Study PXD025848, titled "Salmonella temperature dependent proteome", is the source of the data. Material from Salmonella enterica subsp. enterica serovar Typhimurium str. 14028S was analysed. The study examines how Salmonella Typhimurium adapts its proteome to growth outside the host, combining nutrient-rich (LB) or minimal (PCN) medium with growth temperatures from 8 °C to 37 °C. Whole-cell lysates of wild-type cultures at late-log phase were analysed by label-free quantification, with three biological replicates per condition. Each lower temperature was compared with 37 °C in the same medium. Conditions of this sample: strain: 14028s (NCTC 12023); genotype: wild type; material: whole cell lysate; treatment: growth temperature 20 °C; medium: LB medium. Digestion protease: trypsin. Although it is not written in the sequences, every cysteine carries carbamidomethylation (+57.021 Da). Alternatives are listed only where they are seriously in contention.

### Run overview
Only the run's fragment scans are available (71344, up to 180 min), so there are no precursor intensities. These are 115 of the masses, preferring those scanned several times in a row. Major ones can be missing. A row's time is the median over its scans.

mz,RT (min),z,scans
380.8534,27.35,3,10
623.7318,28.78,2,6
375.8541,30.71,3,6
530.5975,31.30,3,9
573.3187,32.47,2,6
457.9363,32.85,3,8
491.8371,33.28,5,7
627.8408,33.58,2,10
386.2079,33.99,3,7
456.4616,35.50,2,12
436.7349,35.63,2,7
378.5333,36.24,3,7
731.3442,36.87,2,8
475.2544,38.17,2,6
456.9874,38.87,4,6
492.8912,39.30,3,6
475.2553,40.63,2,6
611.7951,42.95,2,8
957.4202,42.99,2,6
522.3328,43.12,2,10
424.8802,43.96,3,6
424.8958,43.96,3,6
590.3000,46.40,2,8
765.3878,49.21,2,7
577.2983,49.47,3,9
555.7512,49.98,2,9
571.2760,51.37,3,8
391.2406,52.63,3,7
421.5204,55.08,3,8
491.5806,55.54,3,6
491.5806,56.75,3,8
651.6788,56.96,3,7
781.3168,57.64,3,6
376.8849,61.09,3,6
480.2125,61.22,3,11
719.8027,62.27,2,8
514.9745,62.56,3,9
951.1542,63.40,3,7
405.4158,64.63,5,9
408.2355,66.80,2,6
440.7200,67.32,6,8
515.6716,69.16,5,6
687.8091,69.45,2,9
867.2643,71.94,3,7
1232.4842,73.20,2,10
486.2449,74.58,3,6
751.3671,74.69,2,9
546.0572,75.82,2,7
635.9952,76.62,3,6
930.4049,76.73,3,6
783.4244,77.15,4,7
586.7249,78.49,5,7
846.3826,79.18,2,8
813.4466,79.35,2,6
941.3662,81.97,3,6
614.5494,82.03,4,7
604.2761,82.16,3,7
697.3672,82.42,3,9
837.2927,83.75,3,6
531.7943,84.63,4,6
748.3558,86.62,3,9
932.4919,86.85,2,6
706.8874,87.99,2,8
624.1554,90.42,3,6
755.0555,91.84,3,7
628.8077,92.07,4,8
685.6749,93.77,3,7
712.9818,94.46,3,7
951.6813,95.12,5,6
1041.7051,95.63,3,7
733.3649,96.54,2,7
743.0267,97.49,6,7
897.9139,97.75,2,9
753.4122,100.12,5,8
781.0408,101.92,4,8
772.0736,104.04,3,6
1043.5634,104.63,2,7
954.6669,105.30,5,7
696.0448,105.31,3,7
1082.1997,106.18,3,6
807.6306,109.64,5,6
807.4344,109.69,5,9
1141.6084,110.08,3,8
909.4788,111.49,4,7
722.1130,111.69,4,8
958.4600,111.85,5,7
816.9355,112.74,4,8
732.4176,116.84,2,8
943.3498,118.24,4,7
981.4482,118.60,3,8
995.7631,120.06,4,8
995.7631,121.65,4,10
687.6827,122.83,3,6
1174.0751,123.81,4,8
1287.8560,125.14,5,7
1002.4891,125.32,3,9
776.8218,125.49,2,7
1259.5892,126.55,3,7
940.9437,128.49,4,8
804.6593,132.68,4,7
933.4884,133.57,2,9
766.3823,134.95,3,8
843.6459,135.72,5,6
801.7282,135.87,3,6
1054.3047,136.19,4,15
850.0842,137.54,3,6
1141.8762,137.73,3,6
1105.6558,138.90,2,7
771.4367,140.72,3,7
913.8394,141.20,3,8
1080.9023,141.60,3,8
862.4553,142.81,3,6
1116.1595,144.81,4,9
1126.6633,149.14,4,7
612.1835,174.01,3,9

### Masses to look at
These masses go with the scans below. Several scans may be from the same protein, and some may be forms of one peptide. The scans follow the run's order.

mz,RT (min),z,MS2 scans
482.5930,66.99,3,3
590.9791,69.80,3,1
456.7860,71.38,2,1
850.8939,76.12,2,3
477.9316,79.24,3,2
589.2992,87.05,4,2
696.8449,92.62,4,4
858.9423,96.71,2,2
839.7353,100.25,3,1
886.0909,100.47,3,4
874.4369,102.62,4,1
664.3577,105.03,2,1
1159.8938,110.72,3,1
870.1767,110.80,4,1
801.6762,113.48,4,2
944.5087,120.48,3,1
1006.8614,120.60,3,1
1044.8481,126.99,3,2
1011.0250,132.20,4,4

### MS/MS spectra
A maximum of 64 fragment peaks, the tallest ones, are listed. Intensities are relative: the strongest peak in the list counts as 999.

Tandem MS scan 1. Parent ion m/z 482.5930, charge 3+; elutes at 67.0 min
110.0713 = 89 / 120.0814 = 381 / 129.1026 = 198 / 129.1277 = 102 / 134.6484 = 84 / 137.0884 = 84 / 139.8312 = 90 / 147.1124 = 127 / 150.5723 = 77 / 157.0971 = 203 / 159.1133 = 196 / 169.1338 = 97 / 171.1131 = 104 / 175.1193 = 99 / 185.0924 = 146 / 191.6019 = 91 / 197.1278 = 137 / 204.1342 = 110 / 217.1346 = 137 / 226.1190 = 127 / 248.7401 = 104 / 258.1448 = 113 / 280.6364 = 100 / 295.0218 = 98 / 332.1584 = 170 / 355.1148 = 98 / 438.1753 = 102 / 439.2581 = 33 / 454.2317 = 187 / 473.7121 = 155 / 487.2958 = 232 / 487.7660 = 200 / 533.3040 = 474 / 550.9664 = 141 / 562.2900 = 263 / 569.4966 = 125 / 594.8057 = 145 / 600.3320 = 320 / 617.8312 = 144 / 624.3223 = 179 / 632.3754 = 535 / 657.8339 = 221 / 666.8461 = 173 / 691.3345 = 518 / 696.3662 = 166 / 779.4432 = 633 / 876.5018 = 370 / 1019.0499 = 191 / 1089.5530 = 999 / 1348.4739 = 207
Top hit: IGSVN[Deamidated]GLLEGDRSK
Posterior probability: 99%
Alternatives: none in contention
Source protein: Silent protein UshA(0) (ushA, P06196)
Peak labels: 129.10: y1-H2O | 147.11: y1 | 171.11: b2 | 258.14: b3 | 454.23: b5-H2O | 487.77: y9^2 | 562.29: y5 | 594.81: y11^2 | 657.83: y13-H2O^2 | 666.85: y13^2 | 691.33: y6 | 1089.55: y10

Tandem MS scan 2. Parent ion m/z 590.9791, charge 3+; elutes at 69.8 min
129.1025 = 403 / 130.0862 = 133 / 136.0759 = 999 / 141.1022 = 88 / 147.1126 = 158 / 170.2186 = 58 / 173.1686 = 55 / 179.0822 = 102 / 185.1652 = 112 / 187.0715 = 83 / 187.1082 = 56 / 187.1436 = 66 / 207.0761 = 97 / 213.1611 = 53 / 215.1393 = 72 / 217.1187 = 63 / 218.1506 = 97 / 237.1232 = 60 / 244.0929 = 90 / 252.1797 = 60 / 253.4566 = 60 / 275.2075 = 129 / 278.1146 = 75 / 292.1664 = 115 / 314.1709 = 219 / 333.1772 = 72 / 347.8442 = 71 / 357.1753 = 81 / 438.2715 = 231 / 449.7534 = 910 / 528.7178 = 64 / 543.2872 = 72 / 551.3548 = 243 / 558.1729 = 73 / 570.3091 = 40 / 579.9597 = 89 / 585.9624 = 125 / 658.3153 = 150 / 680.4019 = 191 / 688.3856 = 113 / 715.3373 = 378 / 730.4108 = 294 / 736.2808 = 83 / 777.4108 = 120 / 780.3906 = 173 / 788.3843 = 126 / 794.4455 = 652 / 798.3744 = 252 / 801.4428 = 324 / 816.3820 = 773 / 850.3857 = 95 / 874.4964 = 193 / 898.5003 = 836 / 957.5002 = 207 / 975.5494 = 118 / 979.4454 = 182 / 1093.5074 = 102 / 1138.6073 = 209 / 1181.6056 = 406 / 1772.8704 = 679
Top hit: not identified

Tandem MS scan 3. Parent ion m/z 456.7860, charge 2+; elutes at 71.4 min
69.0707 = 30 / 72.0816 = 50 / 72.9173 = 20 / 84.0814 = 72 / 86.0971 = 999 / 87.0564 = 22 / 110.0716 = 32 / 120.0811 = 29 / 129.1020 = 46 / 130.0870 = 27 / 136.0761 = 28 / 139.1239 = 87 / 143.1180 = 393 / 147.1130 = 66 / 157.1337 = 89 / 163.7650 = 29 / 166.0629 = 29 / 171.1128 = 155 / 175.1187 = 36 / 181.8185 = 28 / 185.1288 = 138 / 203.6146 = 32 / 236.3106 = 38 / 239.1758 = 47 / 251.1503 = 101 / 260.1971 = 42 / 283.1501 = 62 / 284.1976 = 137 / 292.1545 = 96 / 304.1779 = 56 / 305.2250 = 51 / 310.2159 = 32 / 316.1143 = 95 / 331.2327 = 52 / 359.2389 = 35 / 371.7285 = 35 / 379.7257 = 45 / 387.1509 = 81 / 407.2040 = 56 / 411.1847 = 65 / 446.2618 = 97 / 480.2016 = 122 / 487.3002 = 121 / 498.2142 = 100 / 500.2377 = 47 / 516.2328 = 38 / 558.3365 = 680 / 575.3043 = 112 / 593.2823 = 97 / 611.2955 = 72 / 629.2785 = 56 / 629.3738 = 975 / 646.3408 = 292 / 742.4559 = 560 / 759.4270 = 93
Top hit: GILAAQIAR
Posterior probability: 99%
Alternatives: none in contention
Source protein: a variant or close relative of Silent protein UshA(0) (ushA, P06196)
Peak labels: 86.10: imm L/I | 143.12: a2 | 157.13: int. LA-CO | 171.11: b2 | 175.12: y1 | 185.13: int. LA | 284.20: b3 | 359.24: y3 | 371.73: y7^2 | 487.30: y4 | 558.34: y5 | 629.37: y6 | 742.46: y7
Likely co-fragmented peptide: IHCSILAEDAIK (3+, m/z 457.24): 147.11: y1 | 251.15: b2 | 260.20: y2 | 331.23: y3 | 446.26: y4 | 498.21: b4 | 575.30: y5 | 611.30: b5 | 646.34: y6 | 759.43: y7

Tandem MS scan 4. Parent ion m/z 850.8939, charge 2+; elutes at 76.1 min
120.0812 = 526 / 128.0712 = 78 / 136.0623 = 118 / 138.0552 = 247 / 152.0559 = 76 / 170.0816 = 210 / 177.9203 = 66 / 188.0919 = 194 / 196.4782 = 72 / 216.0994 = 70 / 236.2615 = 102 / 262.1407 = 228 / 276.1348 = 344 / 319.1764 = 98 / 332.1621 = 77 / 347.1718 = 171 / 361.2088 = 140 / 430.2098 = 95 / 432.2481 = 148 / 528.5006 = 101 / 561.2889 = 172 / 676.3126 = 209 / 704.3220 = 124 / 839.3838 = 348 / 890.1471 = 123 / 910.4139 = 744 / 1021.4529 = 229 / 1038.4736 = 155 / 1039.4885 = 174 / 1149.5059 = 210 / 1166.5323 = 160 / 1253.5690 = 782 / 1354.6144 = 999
Top hit: AGFATSQQAYDEAVDK
Posterior probability: 99%
Alternatives: none in contention
Source protein: Glutathione S-transferase (yqjG, A0A0F6B720)
Peak labels: 120.08: imm F | 216.10: int. SQ | 262.14: y2 | 276.13: b3 | 319.18: a4 | 347.17: b4 | 361.21: y3 | 430.21: b5-H2O | 432.25: y4 | 561.29: y5 | 676.31: y6 | 704.32: y13-H2O^2 | 839.38: y7 | 910.41: y8 | 1021.45: y9-NH3 | 1038.47: y9 | 1149.51: y10-NH3 | 1166.53: y10 | 1253.57: y11 | 1354.61: y12

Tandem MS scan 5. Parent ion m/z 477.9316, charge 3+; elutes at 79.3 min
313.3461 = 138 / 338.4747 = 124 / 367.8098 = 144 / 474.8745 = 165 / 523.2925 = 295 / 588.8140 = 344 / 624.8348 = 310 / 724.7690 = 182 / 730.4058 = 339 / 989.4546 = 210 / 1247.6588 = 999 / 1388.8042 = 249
Top hit: ALAMFGGRPAAELK
Posterior probability: 60%
Alternatives: none in contention
Source protein: Regulatory protein (STM14_2474, A0A0F6B335), if the peptide is right
Peak labels: 523.29: y10^2 | 588.81: y11^2 | 1247.66: y12

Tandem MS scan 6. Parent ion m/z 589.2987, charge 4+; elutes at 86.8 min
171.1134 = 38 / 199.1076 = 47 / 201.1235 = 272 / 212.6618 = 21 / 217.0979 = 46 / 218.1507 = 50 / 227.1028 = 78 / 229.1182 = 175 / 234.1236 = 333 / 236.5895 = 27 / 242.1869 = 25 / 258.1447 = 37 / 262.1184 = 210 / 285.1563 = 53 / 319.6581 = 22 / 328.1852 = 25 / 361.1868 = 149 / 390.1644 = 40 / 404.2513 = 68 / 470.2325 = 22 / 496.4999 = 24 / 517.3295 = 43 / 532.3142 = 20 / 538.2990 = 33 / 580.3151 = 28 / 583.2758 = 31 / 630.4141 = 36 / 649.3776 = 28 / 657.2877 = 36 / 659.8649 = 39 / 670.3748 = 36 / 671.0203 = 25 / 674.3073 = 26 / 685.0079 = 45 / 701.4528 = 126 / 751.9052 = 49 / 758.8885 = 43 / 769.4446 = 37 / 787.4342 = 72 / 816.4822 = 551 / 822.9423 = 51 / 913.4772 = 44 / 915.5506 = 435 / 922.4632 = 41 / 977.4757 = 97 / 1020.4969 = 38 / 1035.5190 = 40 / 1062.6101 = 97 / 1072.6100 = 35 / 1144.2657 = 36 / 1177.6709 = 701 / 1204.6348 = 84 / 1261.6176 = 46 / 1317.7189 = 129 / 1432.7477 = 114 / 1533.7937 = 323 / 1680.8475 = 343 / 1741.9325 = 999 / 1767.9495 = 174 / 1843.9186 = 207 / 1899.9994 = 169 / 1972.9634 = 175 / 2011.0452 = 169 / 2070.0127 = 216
Top hit: IGNPEYFTDIEFRKPAEEAK
Posterior probability: 99%
Alternatives: none in contention
Source protein: Silent protein UshA(0) (ushA, P06196)
Peak labels: 171.11: b2 | 201.12: y2-NH3 | 218.15: y2 | 258.14: y7^3 | 285.16: b3 | 390.16: int. PEY | 538.30: y9^2 | 657.29: b6-NH3 | 674.31: b6 | 758.89: y13-NH3^2 | 922.46: y15^2 | 1035.52: y17^2 | 1204.63: y10 | 1317.72: y11 | 1432.75: y12 | 1533.79: y13 | 1680.85: y14 | 1843.92: y15 | 1972.96: y16 | 2070.01: y17
Likely co-fragmented peptide: NFVDAIIKEK (2+, m/z 588.84): 262.12: b2 | 361.19: b3 | 404.25: y3 | 701.45: y6 | 816.48: y7 | 915.55: y8

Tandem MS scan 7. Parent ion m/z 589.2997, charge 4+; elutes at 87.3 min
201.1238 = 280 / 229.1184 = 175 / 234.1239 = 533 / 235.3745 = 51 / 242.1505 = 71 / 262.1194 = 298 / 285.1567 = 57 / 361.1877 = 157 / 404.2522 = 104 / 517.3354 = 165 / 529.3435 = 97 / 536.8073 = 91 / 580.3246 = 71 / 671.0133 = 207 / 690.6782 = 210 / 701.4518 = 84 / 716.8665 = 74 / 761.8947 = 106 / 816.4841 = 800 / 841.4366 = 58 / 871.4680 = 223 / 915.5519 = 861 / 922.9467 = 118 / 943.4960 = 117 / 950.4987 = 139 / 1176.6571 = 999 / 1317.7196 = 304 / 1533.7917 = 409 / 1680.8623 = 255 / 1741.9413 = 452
The same precursor as scan 6 and at about the same time. The peaks in common include scan 6's b3, y11, y13 and y14.
Top hit: IGNPEYFTDIEFRKPAEEAK
Posterior probability: 90%
Alternatives: none in contention
Source protein: Silent protein UshA(0) (ushA, P06196)
Peak labels: 201.12: y2-NH3 | 285.16: b3 | 690.68: y17^3 | 1317.72: y11 | 1533.79: y13 | 1680.86: y14

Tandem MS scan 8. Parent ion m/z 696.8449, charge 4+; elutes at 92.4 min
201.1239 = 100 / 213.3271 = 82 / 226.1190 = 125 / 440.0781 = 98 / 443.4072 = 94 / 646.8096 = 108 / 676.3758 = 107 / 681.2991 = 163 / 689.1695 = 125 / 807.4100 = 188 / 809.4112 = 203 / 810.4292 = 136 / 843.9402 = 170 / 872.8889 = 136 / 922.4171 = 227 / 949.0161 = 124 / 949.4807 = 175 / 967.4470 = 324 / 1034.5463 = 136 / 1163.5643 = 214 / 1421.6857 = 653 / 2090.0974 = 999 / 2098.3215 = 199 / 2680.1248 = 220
Top hit: SLPAGSLAMIVGGHSQDPVCMASENKK
Posterior probability: 90%
Alternatives: none in contention
Source protein: Silent protein UshA(0) (ushA, P06196)
Peak labels: 201.12: b2 | 226.12: int. PAG | 676.38: y6 | 807.41: y7 | 810.43: b9-H2O | 872.89: y16^2 | 922.42: y17^2 | 967.45: y8 | 1163.56: y10

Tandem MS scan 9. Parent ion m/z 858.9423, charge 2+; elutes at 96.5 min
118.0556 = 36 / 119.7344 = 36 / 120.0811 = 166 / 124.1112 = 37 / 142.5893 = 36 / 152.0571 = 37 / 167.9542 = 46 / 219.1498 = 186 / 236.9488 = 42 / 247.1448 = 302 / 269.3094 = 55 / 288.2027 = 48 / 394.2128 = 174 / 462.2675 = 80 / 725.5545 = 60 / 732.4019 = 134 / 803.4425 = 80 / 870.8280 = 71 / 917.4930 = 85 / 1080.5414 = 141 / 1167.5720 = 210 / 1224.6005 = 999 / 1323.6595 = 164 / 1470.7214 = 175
Top hit: FVFVGSYNAGNVSVTR
Posterior probability: 99%
Alternatives: none in contention
Source protein: 6-phosphogluconolactonase (pgl, Q8ZQR4)
Peak labels: 120.08: imm F | 219.15: a2 | 247.14: b2 | 394.21: b3 | 462.27: y4 | 732.40: y7 | 803.44: y8 | 917.49: y9 | 1080.54: y10 | 1167.57: y11 | 1224.60: y12 | 1323.66: y13 | 1470.72: y14

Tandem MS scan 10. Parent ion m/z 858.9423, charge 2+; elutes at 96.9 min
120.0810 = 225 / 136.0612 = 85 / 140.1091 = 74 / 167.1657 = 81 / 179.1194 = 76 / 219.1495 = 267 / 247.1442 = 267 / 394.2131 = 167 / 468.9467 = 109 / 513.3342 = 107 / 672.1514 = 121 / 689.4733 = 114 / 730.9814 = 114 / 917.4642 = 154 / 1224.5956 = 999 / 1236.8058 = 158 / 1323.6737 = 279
Same precursor as scan 9 and at about the same time. The peaks in common include that scan's b2, b3, y12 and y13.
Top hit: FVFVGSYNAGNVSVTR
Posterior probability: 90%
Alternatives: none in contention
Source protein: 6-phosphogluconolactonase (pgl, Q8ZQR4)
Peak labels: 120.08: imm F | 219.15: a2 | 247.14: b2 | 394.21: b3 | 1224.60: y12 | 1323.67: y13

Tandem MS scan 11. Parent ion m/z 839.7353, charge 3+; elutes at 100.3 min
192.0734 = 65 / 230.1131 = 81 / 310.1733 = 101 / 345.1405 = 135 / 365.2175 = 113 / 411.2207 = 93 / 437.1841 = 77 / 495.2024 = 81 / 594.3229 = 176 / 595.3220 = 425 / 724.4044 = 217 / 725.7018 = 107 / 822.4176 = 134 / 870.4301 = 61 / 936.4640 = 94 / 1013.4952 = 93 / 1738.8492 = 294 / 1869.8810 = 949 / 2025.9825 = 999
Top hit: TGADFGVMSGGGIRDSIEAGDITYK
Posterior probability: 90%
Alternatives: none in contention
Source protein: Silent protein UshA(0) (ushA, P06196)
Peak labels: 230.11: b3 | 310.17: y2 | 345.14: b4 | 411.22: y3 | 1013.50: y20^2 | 1738.85: y17 | 1869.88: y18 | 2025.98: y20

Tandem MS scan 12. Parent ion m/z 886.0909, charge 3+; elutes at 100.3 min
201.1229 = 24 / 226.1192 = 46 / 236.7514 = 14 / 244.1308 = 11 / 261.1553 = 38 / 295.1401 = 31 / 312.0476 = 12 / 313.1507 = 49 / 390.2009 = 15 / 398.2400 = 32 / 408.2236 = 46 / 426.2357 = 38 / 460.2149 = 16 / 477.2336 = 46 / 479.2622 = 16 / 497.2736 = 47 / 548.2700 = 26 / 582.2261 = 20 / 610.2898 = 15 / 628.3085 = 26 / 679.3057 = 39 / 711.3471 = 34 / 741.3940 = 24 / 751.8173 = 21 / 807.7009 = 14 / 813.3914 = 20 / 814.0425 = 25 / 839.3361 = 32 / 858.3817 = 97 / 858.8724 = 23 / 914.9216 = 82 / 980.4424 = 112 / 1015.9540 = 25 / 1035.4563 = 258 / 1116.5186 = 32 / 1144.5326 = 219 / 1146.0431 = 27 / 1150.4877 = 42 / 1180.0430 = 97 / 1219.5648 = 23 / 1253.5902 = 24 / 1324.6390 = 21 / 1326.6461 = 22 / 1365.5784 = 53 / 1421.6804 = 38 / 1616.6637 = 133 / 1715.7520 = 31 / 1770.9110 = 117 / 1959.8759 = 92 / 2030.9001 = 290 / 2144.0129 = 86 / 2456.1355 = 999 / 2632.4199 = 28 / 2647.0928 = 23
Relative to scan 8, the neutral mass is about 128.10 Da lighter. The peaks in common include scan 8's b2. Shifted by that mass, divided by the ion's charge: scan 8's y6 to 548.27 (y5 here), y7 to 679.31 (y6 here), y8 to 839.34 (y7 here), y10 to 1035.46 (y9 here), y17^2 to 858.38 (y16^2 here).
Top hit: SLPAGSLAMIVGGHSQDPVCMASENK
Posterior probability: 99%
Alternatives: none in contention
Source protein: Silent protein UshA(0) (ushA, P06196)
Peak labels: 201.12: b2 | 226.12: int. PAG | 244.13: y2-NH3 | 261.16: y2 | 313.15: int. PAGS | 390.20: y3 | 398.24: a5 | 408.22: b5-H2O | 426.24: b5 | 477.23: y4 | 497.27: int. PAGSLA | 548.27: y5 | 679.31: y6 | 751.82: y13^2 | 839.34: y7 | 858.38: y16^2 | 914.92: y17^2 | 980.44: y18^2 | 1015.95: y19^2 | 1035.46: y9 | 1144.53: y22^2 | 1150.49: y10 | 1180.04: y23^2 | 1219.56: y24-H2O^2 | 1365.58: y12 | 1616.66: y15 | 1715.75: y16 | 1959.88: y18 | 2030.90: y19 | 2144.01: y20 | 2456.14: y24

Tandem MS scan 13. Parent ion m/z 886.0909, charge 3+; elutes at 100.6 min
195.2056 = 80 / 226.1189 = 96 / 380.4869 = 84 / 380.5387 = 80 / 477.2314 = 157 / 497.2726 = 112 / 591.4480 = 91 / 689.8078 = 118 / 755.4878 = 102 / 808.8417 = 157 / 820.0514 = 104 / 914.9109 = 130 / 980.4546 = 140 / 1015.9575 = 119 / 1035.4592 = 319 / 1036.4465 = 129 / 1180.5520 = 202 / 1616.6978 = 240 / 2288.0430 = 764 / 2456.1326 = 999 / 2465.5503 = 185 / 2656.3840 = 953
Same precursor as scan 12 and at about the same time. Shared peaks include that scan's y4, y9, y17^2, y19^2 and y24.
Top hit: SLPAGSLAMIVGGHSQDPVCMASENK
Posterior probability: 90%
Alternatives: none in contention
Source protein: Silent protein UshA(0) (ushA, P06196)
Peak labels: 226.12: int. PAG | 477.23: y4 | 497.27: int. PAGSLA | 808.84: y15^2 | 914.91: y17^2 | 1015.96: y19^2 | 1035.46: y9 | 2288.04: y22 | 2456.13: y24

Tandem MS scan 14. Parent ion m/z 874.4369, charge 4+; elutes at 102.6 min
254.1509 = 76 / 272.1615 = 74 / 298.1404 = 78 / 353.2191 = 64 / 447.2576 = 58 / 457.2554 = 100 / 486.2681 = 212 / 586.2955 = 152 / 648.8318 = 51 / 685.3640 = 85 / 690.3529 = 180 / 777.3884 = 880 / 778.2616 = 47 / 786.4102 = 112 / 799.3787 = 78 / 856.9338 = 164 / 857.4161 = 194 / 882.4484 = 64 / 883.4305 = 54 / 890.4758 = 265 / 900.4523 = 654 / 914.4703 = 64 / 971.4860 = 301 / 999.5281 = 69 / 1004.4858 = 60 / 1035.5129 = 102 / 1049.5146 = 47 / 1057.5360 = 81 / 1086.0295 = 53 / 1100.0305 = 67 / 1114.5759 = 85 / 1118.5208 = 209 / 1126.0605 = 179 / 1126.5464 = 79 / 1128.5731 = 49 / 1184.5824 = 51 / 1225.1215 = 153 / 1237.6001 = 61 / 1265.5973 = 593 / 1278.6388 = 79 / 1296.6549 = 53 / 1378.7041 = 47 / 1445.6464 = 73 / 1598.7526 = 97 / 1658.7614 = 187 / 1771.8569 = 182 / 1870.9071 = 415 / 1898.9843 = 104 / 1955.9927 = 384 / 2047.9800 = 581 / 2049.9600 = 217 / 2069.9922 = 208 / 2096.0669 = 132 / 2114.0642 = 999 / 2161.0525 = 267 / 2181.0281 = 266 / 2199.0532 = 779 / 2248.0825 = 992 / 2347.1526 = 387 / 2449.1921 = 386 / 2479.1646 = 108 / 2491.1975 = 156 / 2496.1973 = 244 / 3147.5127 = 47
Top hit: QDRICLFTLSDDGHLVAQEPAEVNTVEGAGPR
Posterior probability: 90%
Alternatives: none in contention
Source protein: 6-phosphogluconolactonase (pgl, Q8ZQR4)
Peak labels: 298.14: int. EPA | 457.26: y5 | 586.30: y6 | 648.83: y13^2 | 685.36: y7 | 777.39: y15^2 | 786.41: y8 | 882.45: y9-H2O | 883.43: y9-NH3 | 900.45: y9 | 971.49: b17^2 | 999.53: y10 | 1035.51: b18^2 | 1100.03: b19^2 | 1128.57: y11 | 1278.64: y13-H2O | 1296.65: y13 | 1658.76: b14 | 1771.86: b15 | 1870.91: b16 | 1955.99: y19-H2O | 2069.99: b18 | 2181.03: b19-H2O | 2199.05: b19 | 2479.16: b22-NH3 | 2496.20: b22
Likely co-fragmented peptide: NRELSAEGFNFIGTGVSGGEEGALKGPSIMPGGQK (4+, m/z 873.69): 486.27: y5 | 857.42: b8 | 1004.49: b9 | 1118.52: b10 | 1265.60: b11 | 2114.06: y23

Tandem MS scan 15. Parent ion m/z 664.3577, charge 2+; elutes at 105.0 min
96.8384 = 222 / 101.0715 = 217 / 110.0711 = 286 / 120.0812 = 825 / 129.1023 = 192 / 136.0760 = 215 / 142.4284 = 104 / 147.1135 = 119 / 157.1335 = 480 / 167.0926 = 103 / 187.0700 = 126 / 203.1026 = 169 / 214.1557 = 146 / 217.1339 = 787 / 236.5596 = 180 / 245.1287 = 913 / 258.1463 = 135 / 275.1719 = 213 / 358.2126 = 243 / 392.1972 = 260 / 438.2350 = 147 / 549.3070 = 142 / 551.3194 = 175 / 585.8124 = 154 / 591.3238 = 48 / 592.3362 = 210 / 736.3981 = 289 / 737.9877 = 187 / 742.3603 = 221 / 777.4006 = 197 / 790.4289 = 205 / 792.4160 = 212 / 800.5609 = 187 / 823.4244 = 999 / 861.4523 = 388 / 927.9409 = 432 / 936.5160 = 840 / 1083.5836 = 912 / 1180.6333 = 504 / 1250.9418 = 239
Top hit: FPFLSANIYQK
Posterior probability: 99%
Alternatives: none in contention
Source protein: a variant or close relative of Silent protein UshA(0) (ushA, P06196)
Peak labels: 101.07: imm Q | 120.08: imm F | 129.10: y1-H2O | 136.08: imm Y | 147.11: y1 | 217.13: a2 | 245.13: b2 | 258.15: y2-NH3 | 275.17: y2 | 358.21: int. PFL | 392.20: b3 | 438.24: y3 | 551.32: y4 | 736.40: y6 | 777.40: b7 | 823.42: y7 | 936.52: y8 | 1083.58: y9 | 1180.63: y10

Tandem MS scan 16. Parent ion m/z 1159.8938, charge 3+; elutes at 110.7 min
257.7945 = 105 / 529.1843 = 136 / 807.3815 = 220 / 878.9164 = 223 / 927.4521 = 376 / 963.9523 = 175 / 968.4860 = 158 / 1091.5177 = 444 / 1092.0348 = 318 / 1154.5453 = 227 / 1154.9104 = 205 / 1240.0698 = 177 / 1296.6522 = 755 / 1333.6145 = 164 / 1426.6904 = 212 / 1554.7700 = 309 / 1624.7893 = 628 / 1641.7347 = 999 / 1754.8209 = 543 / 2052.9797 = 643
Against scan 14, the neutral mass is about 17.06 Da lighter. The peaks in common include that scan's y13. Shifted by that mass, divided by the ion's charge: scan 14's b14 to 1641.73, b15 to 1754.82, b19^2 to 1091.52.
Top hit: [Gln->pyro-Glu]-QDRICLFTLSDDGHLVAQEPAEVNTVEGAGPR
Posterior probability: 60%
Alternatives: none in contention
Source protein: 6-phosphogluconolactonase (pgl, Q8ZQR4), if the peptide is right
Peak labels: 927.45: b16^2 | 1091.52: b19^2 | 1240.07: b22^2 | 1296.65: y13 | 1624.79: y16 | 1641.73: b14 | 1754.82: b15 | 2052.98: b18

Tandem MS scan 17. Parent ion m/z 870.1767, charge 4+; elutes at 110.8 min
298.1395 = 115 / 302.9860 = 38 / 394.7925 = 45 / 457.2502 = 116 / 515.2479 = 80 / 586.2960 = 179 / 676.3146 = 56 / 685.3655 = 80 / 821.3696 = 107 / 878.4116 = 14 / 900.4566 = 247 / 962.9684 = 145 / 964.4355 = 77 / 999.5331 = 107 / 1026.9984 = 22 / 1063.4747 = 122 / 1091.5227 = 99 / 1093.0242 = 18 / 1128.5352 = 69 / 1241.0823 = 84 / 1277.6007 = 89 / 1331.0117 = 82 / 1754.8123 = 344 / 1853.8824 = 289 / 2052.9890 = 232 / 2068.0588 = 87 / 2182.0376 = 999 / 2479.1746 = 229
Against scan 14, the neutral mass is about 17.04 Da lighter. Shared peaks include that scan's y5, y6, y7, y9 and y10. Moved by the same mass, divided by the ion's charge: that scan's b15 to 1754.81, b16 to 1853.88, b17^2 to 962.97, b18 to 2052.99, b18^2 to 1027.00.
Top hit: [Gln->pyro-Glu]-QDRICLFTLSDDGHLVAQEPAEVNTVEGAGPR
Posterior probability: 90%
Alternatives: none in contention
Source protein: 6-phosphogluconolactonase (pgl, Q8ZQR4)
Peak labels: 298.14: int. EPA | 457.25: y5 | 586.30: y6 | 685.37: y7 | 821.37: b14^2 | 900.46: y9 | 962.97: b17^2 | 999.53: y10 | 1027.00: b18^2 | 1091.52: b19^2 | 1754.81: b15 | 1853.88: b16 | 2052.99: b18 | 2182.04: b19 | 2479.17: b22

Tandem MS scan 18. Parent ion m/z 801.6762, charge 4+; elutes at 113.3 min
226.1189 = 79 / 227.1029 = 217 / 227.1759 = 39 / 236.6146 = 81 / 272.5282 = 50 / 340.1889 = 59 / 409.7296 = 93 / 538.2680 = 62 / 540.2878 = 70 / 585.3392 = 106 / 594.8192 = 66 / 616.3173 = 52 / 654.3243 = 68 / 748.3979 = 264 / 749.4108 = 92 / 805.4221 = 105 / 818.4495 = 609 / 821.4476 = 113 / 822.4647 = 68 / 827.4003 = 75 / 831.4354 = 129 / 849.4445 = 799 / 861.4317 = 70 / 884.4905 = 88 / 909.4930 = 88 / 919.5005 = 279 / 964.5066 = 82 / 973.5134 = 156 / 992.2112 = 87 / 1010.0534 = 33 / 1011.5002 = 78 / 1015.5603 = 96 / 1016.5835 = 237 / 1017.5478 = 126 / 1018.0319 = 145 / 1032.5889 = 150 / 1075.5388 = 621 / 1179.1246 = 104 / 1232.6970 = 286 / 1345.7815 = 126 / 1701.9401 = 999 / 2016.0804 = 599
Top hit: SERVLYTPEIAENPQMLSLLTPFQNKGK
Posterior probability: 90%
Alternatives: none in contention
Source protein: Silent protein UshA(0) (ushA, P06196)
Peak labels: 226.12: int. PQ | 227.10: int. PE | 227.18: int. LL | 340.19: int. PEI | 409.73: y7^2 | 538.27: b9^2 | 585.34: b5 | 594.82: b10^2 | 748.40: b6 | 818.45: y7 | 821.45: a7 | 831.44: b7-H2O | 849.44: b7 | 919.50: y8 | 964.51: y17-NH3^2 | 1015.56: y9-NH3 | 1032.59: y9 | 1075.54: b9 | 1232.70: y11 | 1345.78: y12 | 1701.94: y15 | 2016.08: y18

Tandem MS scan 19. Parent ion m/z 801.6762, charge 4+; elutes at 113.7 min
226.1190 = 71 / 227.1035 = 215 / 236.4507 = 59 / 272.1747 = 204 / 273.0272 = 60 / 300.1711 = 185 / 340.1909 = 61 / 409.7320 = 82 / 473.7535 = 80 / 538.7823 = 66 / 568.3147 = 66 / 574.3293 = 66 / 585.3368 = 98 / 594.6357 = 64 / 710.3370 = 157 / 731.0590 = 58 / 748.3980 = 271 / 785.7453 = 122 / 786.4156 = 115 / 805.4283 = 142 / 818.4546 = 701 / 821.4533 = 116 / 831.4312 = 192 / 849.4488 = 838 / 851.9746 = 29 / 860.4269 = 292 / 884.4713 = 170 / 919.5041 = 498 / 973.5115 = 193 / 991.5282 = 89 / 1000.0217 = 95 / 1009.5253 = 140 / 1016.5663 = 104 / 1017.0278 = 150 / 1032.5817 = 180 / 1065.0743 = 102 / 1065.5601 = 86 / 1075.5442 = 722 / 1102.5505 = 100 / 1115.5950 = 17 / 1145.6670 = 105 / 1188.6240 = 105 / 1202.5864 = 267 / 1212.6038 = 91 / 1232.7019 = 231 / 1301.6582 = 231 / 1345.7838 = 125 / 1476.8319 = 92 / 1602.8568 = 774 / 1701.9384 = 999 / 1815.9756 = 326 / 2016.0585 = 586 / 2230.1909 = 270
The same precursor as scan 18 and at about the same time. Shared peaks include that scan's y7, y7^2, y8, y9, y11, y12, y15 and y18.
Top hit: SERVLYTPEIAENPQMLSLLTPFQNKGK
Posterior probability: 99%
Alternatives: none in contention
Source protein: Silent protein UshA(0) (ushA, P06196)
Peak labels: 226.12: int. PQ | 227.10: int. PE | 409.73: y7^2 | 473.75: b8^2 | 568.31: b5-NH3 | 574.33: y5 | 585.34: b5 | 748.40: b6 | 785.75: y21^3 | 818.45: y7 | 821.45: a7 | 831.43: b7-H2O | 849.45: b7 | 919.50: y8 | 1000.02: y18-NH3^2 | 1032.58: y9 | 1065.07: y19^2 | 1075.54: b9 | 1145.67: y10 | 1188.62: b10 | 1232.70: y11 | 1301.66: y23-NH3^2 | 1345.78: y12 | 1476.83: y13 | 1701.94: y15 | 1815.98: y16 | 2016.06: y18

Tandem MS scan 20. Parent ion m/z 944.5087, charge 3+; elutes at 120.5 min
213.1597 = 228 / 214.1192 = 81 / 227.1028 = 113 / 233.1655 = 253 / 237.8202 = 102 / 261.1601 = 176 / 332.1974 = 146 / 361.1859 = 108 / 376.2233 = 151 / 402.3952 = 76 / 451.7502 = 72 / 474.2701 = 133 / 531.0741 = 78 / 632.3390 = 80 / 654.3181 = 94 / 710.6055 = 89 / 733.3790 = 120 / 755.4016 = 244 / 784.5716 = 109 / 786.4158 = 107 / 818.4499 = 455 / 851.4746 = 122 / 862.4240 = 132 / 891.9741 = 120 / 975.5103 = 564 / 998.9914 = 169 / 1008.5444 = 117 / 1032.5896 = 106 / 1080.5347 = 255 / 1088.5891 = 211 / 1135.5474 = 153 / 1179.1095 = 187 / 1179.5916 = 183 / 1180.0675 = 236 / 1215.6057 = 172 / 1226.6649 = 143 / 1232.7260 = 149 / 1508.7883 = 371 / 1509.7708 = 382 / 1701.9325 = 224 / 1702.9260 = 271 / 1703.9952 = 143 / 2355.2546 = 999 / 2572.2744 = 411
Against scan 18, this peptide measures about 372.17 Da lighter. Shared peaks include that scan's y7, y9 and y15. Shifted by that mass: that scan's b6 to 376.22 (b3 here).
Top hit: VLYTPEIAENPQMLSLLTPFQNKGK
Posterior probability: 90%
Alternatives: none in contention
Source protein: Silent protein UshA(0) (ushA, P06196)
Peak labels: 213.16: b2 | 376.22: b3 | 818.45: y7 | 851.47: y15^2 | 1008.54: y18^2 | 1032.59: y9 | 1701.93: y15 | 1702.93: y15 M+1 | 2355.25: y21
Likely co-fragmented peptide: FIAAAAQYTDGVDPWHILETGGTEIR (3+, m/z 944.47): 261.16: b2 | 332.20: b3 | 474.27: b5 | 632.34: y6 | 862.42: y8 | 975.51: y9 | 1508.79: y13

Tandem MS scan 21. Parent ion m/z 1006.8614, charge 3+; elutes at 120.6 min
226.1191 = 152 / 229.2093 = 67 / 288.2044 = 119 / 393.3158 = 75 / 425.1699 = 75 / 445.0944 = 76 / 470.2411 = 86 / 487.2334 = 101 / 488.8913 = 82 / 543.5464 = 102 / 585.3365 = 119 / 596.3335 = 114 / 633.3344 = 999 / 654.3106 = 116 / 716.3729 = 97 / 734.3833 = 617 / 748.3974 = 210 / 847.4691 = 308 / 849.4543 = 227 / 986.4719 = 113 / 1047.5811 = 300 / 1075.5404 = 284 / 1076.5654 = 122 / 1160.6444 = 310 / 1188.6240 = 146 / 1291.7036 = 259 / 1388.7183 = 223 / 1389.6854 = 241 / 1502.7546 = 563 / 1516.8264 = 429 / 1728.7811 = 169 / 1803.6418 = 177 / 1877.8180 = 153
Against scan 18, the neutral mass is about 185.11 Da lighter. The peaks in common include scan 18's b5, b6, b7 and b9. Shifted by that mass: that scan's y7 to 633.33 (y5 here), y8 to 734.38 (y6 here), y9 to 847.47 (y7 here), y11 to 1047.58 (y9 here), y15 to 1516.83 (y13 here).
Top hit: SERVLYTPEIAENPQMLSLLTPFQNK
Posterior probability: 99%
Alternatives: none in contention
Source protein: Silent protein UshA(0) (ushA, P06196)
Peak labels: 226.12: int. PQ | 470.24: int. PQML | 487.23: int. PFQN | 585.34: b5 | 633.33: y5 | 654.31: int. PEIAEN | 716.37: y6-H2O | 734.38: y6 | 748.40: b6 | 847.47: y7 | 849.45: b7 | 1047.58: y9 | 1075.54: b9 | 1076.57: y19-H2O^2 | 1188.62: b10 | 1291.70: y11 | 1388.72: b12 | 1502.75: b13 | 1516.83: y13

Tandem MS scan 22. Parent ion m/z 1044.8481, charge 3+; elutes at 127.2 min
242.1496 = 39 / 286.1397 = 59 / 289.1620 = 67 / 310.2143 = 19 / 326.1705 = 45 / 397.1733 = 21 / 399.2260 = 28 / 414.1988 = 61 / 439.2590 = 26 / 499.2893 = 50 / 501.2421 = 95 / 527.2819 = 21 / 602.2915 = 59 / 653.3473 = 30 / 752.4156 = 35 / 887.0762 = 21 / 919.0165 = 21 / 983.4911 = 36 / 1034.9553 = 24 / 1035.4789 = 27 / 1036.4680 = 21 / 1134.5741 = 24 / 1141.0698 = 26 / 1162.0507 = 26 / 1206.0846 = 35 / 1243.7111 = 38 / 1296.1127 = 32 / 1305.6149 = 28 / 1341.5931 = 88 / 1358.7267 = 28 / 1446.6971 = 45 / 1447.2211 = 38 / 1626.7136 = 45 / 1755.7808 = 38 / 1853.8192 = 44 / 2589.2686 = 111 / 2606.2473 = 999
Top hit: LQDGLPVELVDVVEGLDGCHSANITPDNR
Posterior probability: 90%
Alternatives: none in contention
Source protein: 6-phosphogluconolactonase (pgl, Q8ZQR4)
Peak labels: 242.15: b2 | 286.14: int. DGL | 289.16: y2 | 310.21: int. LPV | 326.17: int. PVE | 397.17: b4-NH3 | 399.23: int. VEGL | 414.20: b4 | 499.29: a5 | 501.24: y4 | 527.28: b5 | 602.29: y5 | 653.35: int. PVELVD | 1341.59: y12 | 1626.71: y15 | 1755.78: y16 | 2606.25: y24

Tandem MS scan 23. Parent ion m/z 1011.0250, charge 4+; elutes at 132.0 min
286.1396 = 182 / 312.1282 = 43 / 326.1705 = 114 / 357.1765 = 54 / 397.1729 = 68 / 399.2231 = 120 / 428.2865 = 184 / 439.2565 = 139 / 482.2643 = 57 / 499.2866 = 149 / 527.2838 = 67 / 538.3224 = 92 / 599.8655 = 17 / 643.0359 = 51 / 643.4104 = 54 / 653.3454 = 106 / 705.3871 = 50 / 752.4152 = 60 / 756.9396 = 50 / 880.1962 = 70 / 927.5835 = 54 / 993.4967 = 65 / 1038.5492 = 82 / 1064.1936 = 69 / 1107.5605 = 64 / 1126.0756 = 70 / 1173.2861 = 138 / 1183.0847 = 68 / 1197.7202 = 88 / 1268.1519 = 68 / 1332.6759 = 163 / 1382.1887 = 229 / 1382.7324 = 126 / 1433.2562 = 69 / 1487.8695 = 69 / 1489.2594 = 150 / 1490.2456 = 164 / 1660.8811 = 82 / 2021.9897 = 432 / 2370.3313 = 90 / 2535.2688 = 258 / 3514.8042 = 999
Compared with scan 22, the neutral mass is about 908.55 Da heavier. Recurring here: scan 22's b5. Moved by the same mass: scan 22's y2 to 1197.72 (y10 here), y15 to 2535.27 (y23 here), y24 to 3514.80 (y32 here).
Top hit: LQDGLPVELVDVVEGLDGCHSANITPDNRTLWVPALK
Posterior probability: 90%
Alternatives: none in contention
Source protein: 6-phosphogluconolactonase (pgl, Q8ZQR4)
Peak labels: 286.14: int. DGL | 326.17: int. PVE | 357.18: b3 | 397.17: b4-NH3 | 399.22: int. VEGL | 428.29: y4 | 439.26: int. LPVE | 499.29: a5 | 527.28: b5 | 538.32: int. PVELV | 705.39: y12^2 | 927.58: y8 | 1183.08: y21^2 | 1197.72: y10 | 1268.15: y23^2 | 1332.68: y24^2 | 1382.19: y25^2 | 1489.26: y27^2 | 2535.27: y23 | 3514.80: y32

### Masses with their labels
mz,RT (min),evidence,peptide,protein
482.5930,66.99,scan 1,IGSVN[Deamidated]GLLEGDRSK,ushA
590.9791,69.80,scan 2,no label,-
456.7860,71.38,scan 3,GILAAQIAR,a variant or close relative of ushA
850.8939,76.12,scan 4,AGFATSQQAYDEAVDK,yqjG
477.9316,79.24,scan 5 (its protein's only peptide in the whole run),ALAMFGGRPAAELK (uncertain),"Regulatory protein (A0A0F6B335), if the peptide is right (rests on one peptide)"
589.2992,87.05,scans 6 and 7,IGNPEYFTDIEFRKPAEEAK,ushA
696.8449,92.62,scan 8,SLPAGSLAMIVGGHSQDPVCMASENKK,ushA
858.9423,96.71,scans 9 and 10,FVFVGSYNAGNVSVTR,pgl
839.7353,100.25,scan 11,TGADFGVMSGGGIRDSIEAGDITYK,ushA
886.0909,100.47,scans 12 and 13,SLPAGSLAMIVGGHSQDPVCMASENK,ushA
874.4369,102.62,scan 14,QDRICLFTLSDDGHLVAQEPAEVNTVEGAGPR,pgl
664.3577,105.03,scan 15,FPFLSANIYQK,a variant or close relative of ushA
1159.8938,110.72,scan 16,[Gln->pyro-Glu]-QDRICLFTLSDDGHLVAQEPAEVNTVEGAGPR (uncertain),"pgl, if the peptide is right"
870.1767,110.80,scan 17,[Gln->pyro-Glu]-QDRICLFTLSDDGHLVAQEPAEVNTVEGAGPR,pgl
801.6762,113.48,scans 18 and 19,SERVLYTPEIAENPQMLSLLTPFQNKGK,ushA
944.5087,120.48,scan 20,VLYTPEIAENPQMLSLLTPFQNKGK,ushA
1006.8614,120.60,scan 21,SERVLYTPEIAENPQMLSLLTPFQNK,ushA
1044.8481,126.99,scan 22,LQDGLPVELVDVVEGLDGCHSANITPDNR,pgl
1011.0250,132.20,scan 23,LQDGLPVELVDVVEGLDGCHSANITPDNRTLWVPALK,pgl

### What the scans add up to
- Scans 1, 3, 6, 7, 8, 11, 12, 13, 15, 18, 19, 20 and 21: 10 peptides of Silent protein UshA(0) (ushA, P06196) or of its close relatives.
- Scans 9, 10, 14, 17, 22 and 23: 4 peptides of 6-phosphogluconolactonase (pgl, Q8ZQR4). These scans cover residues 95-179 of its 331 residues. Scan 16 may belong here too.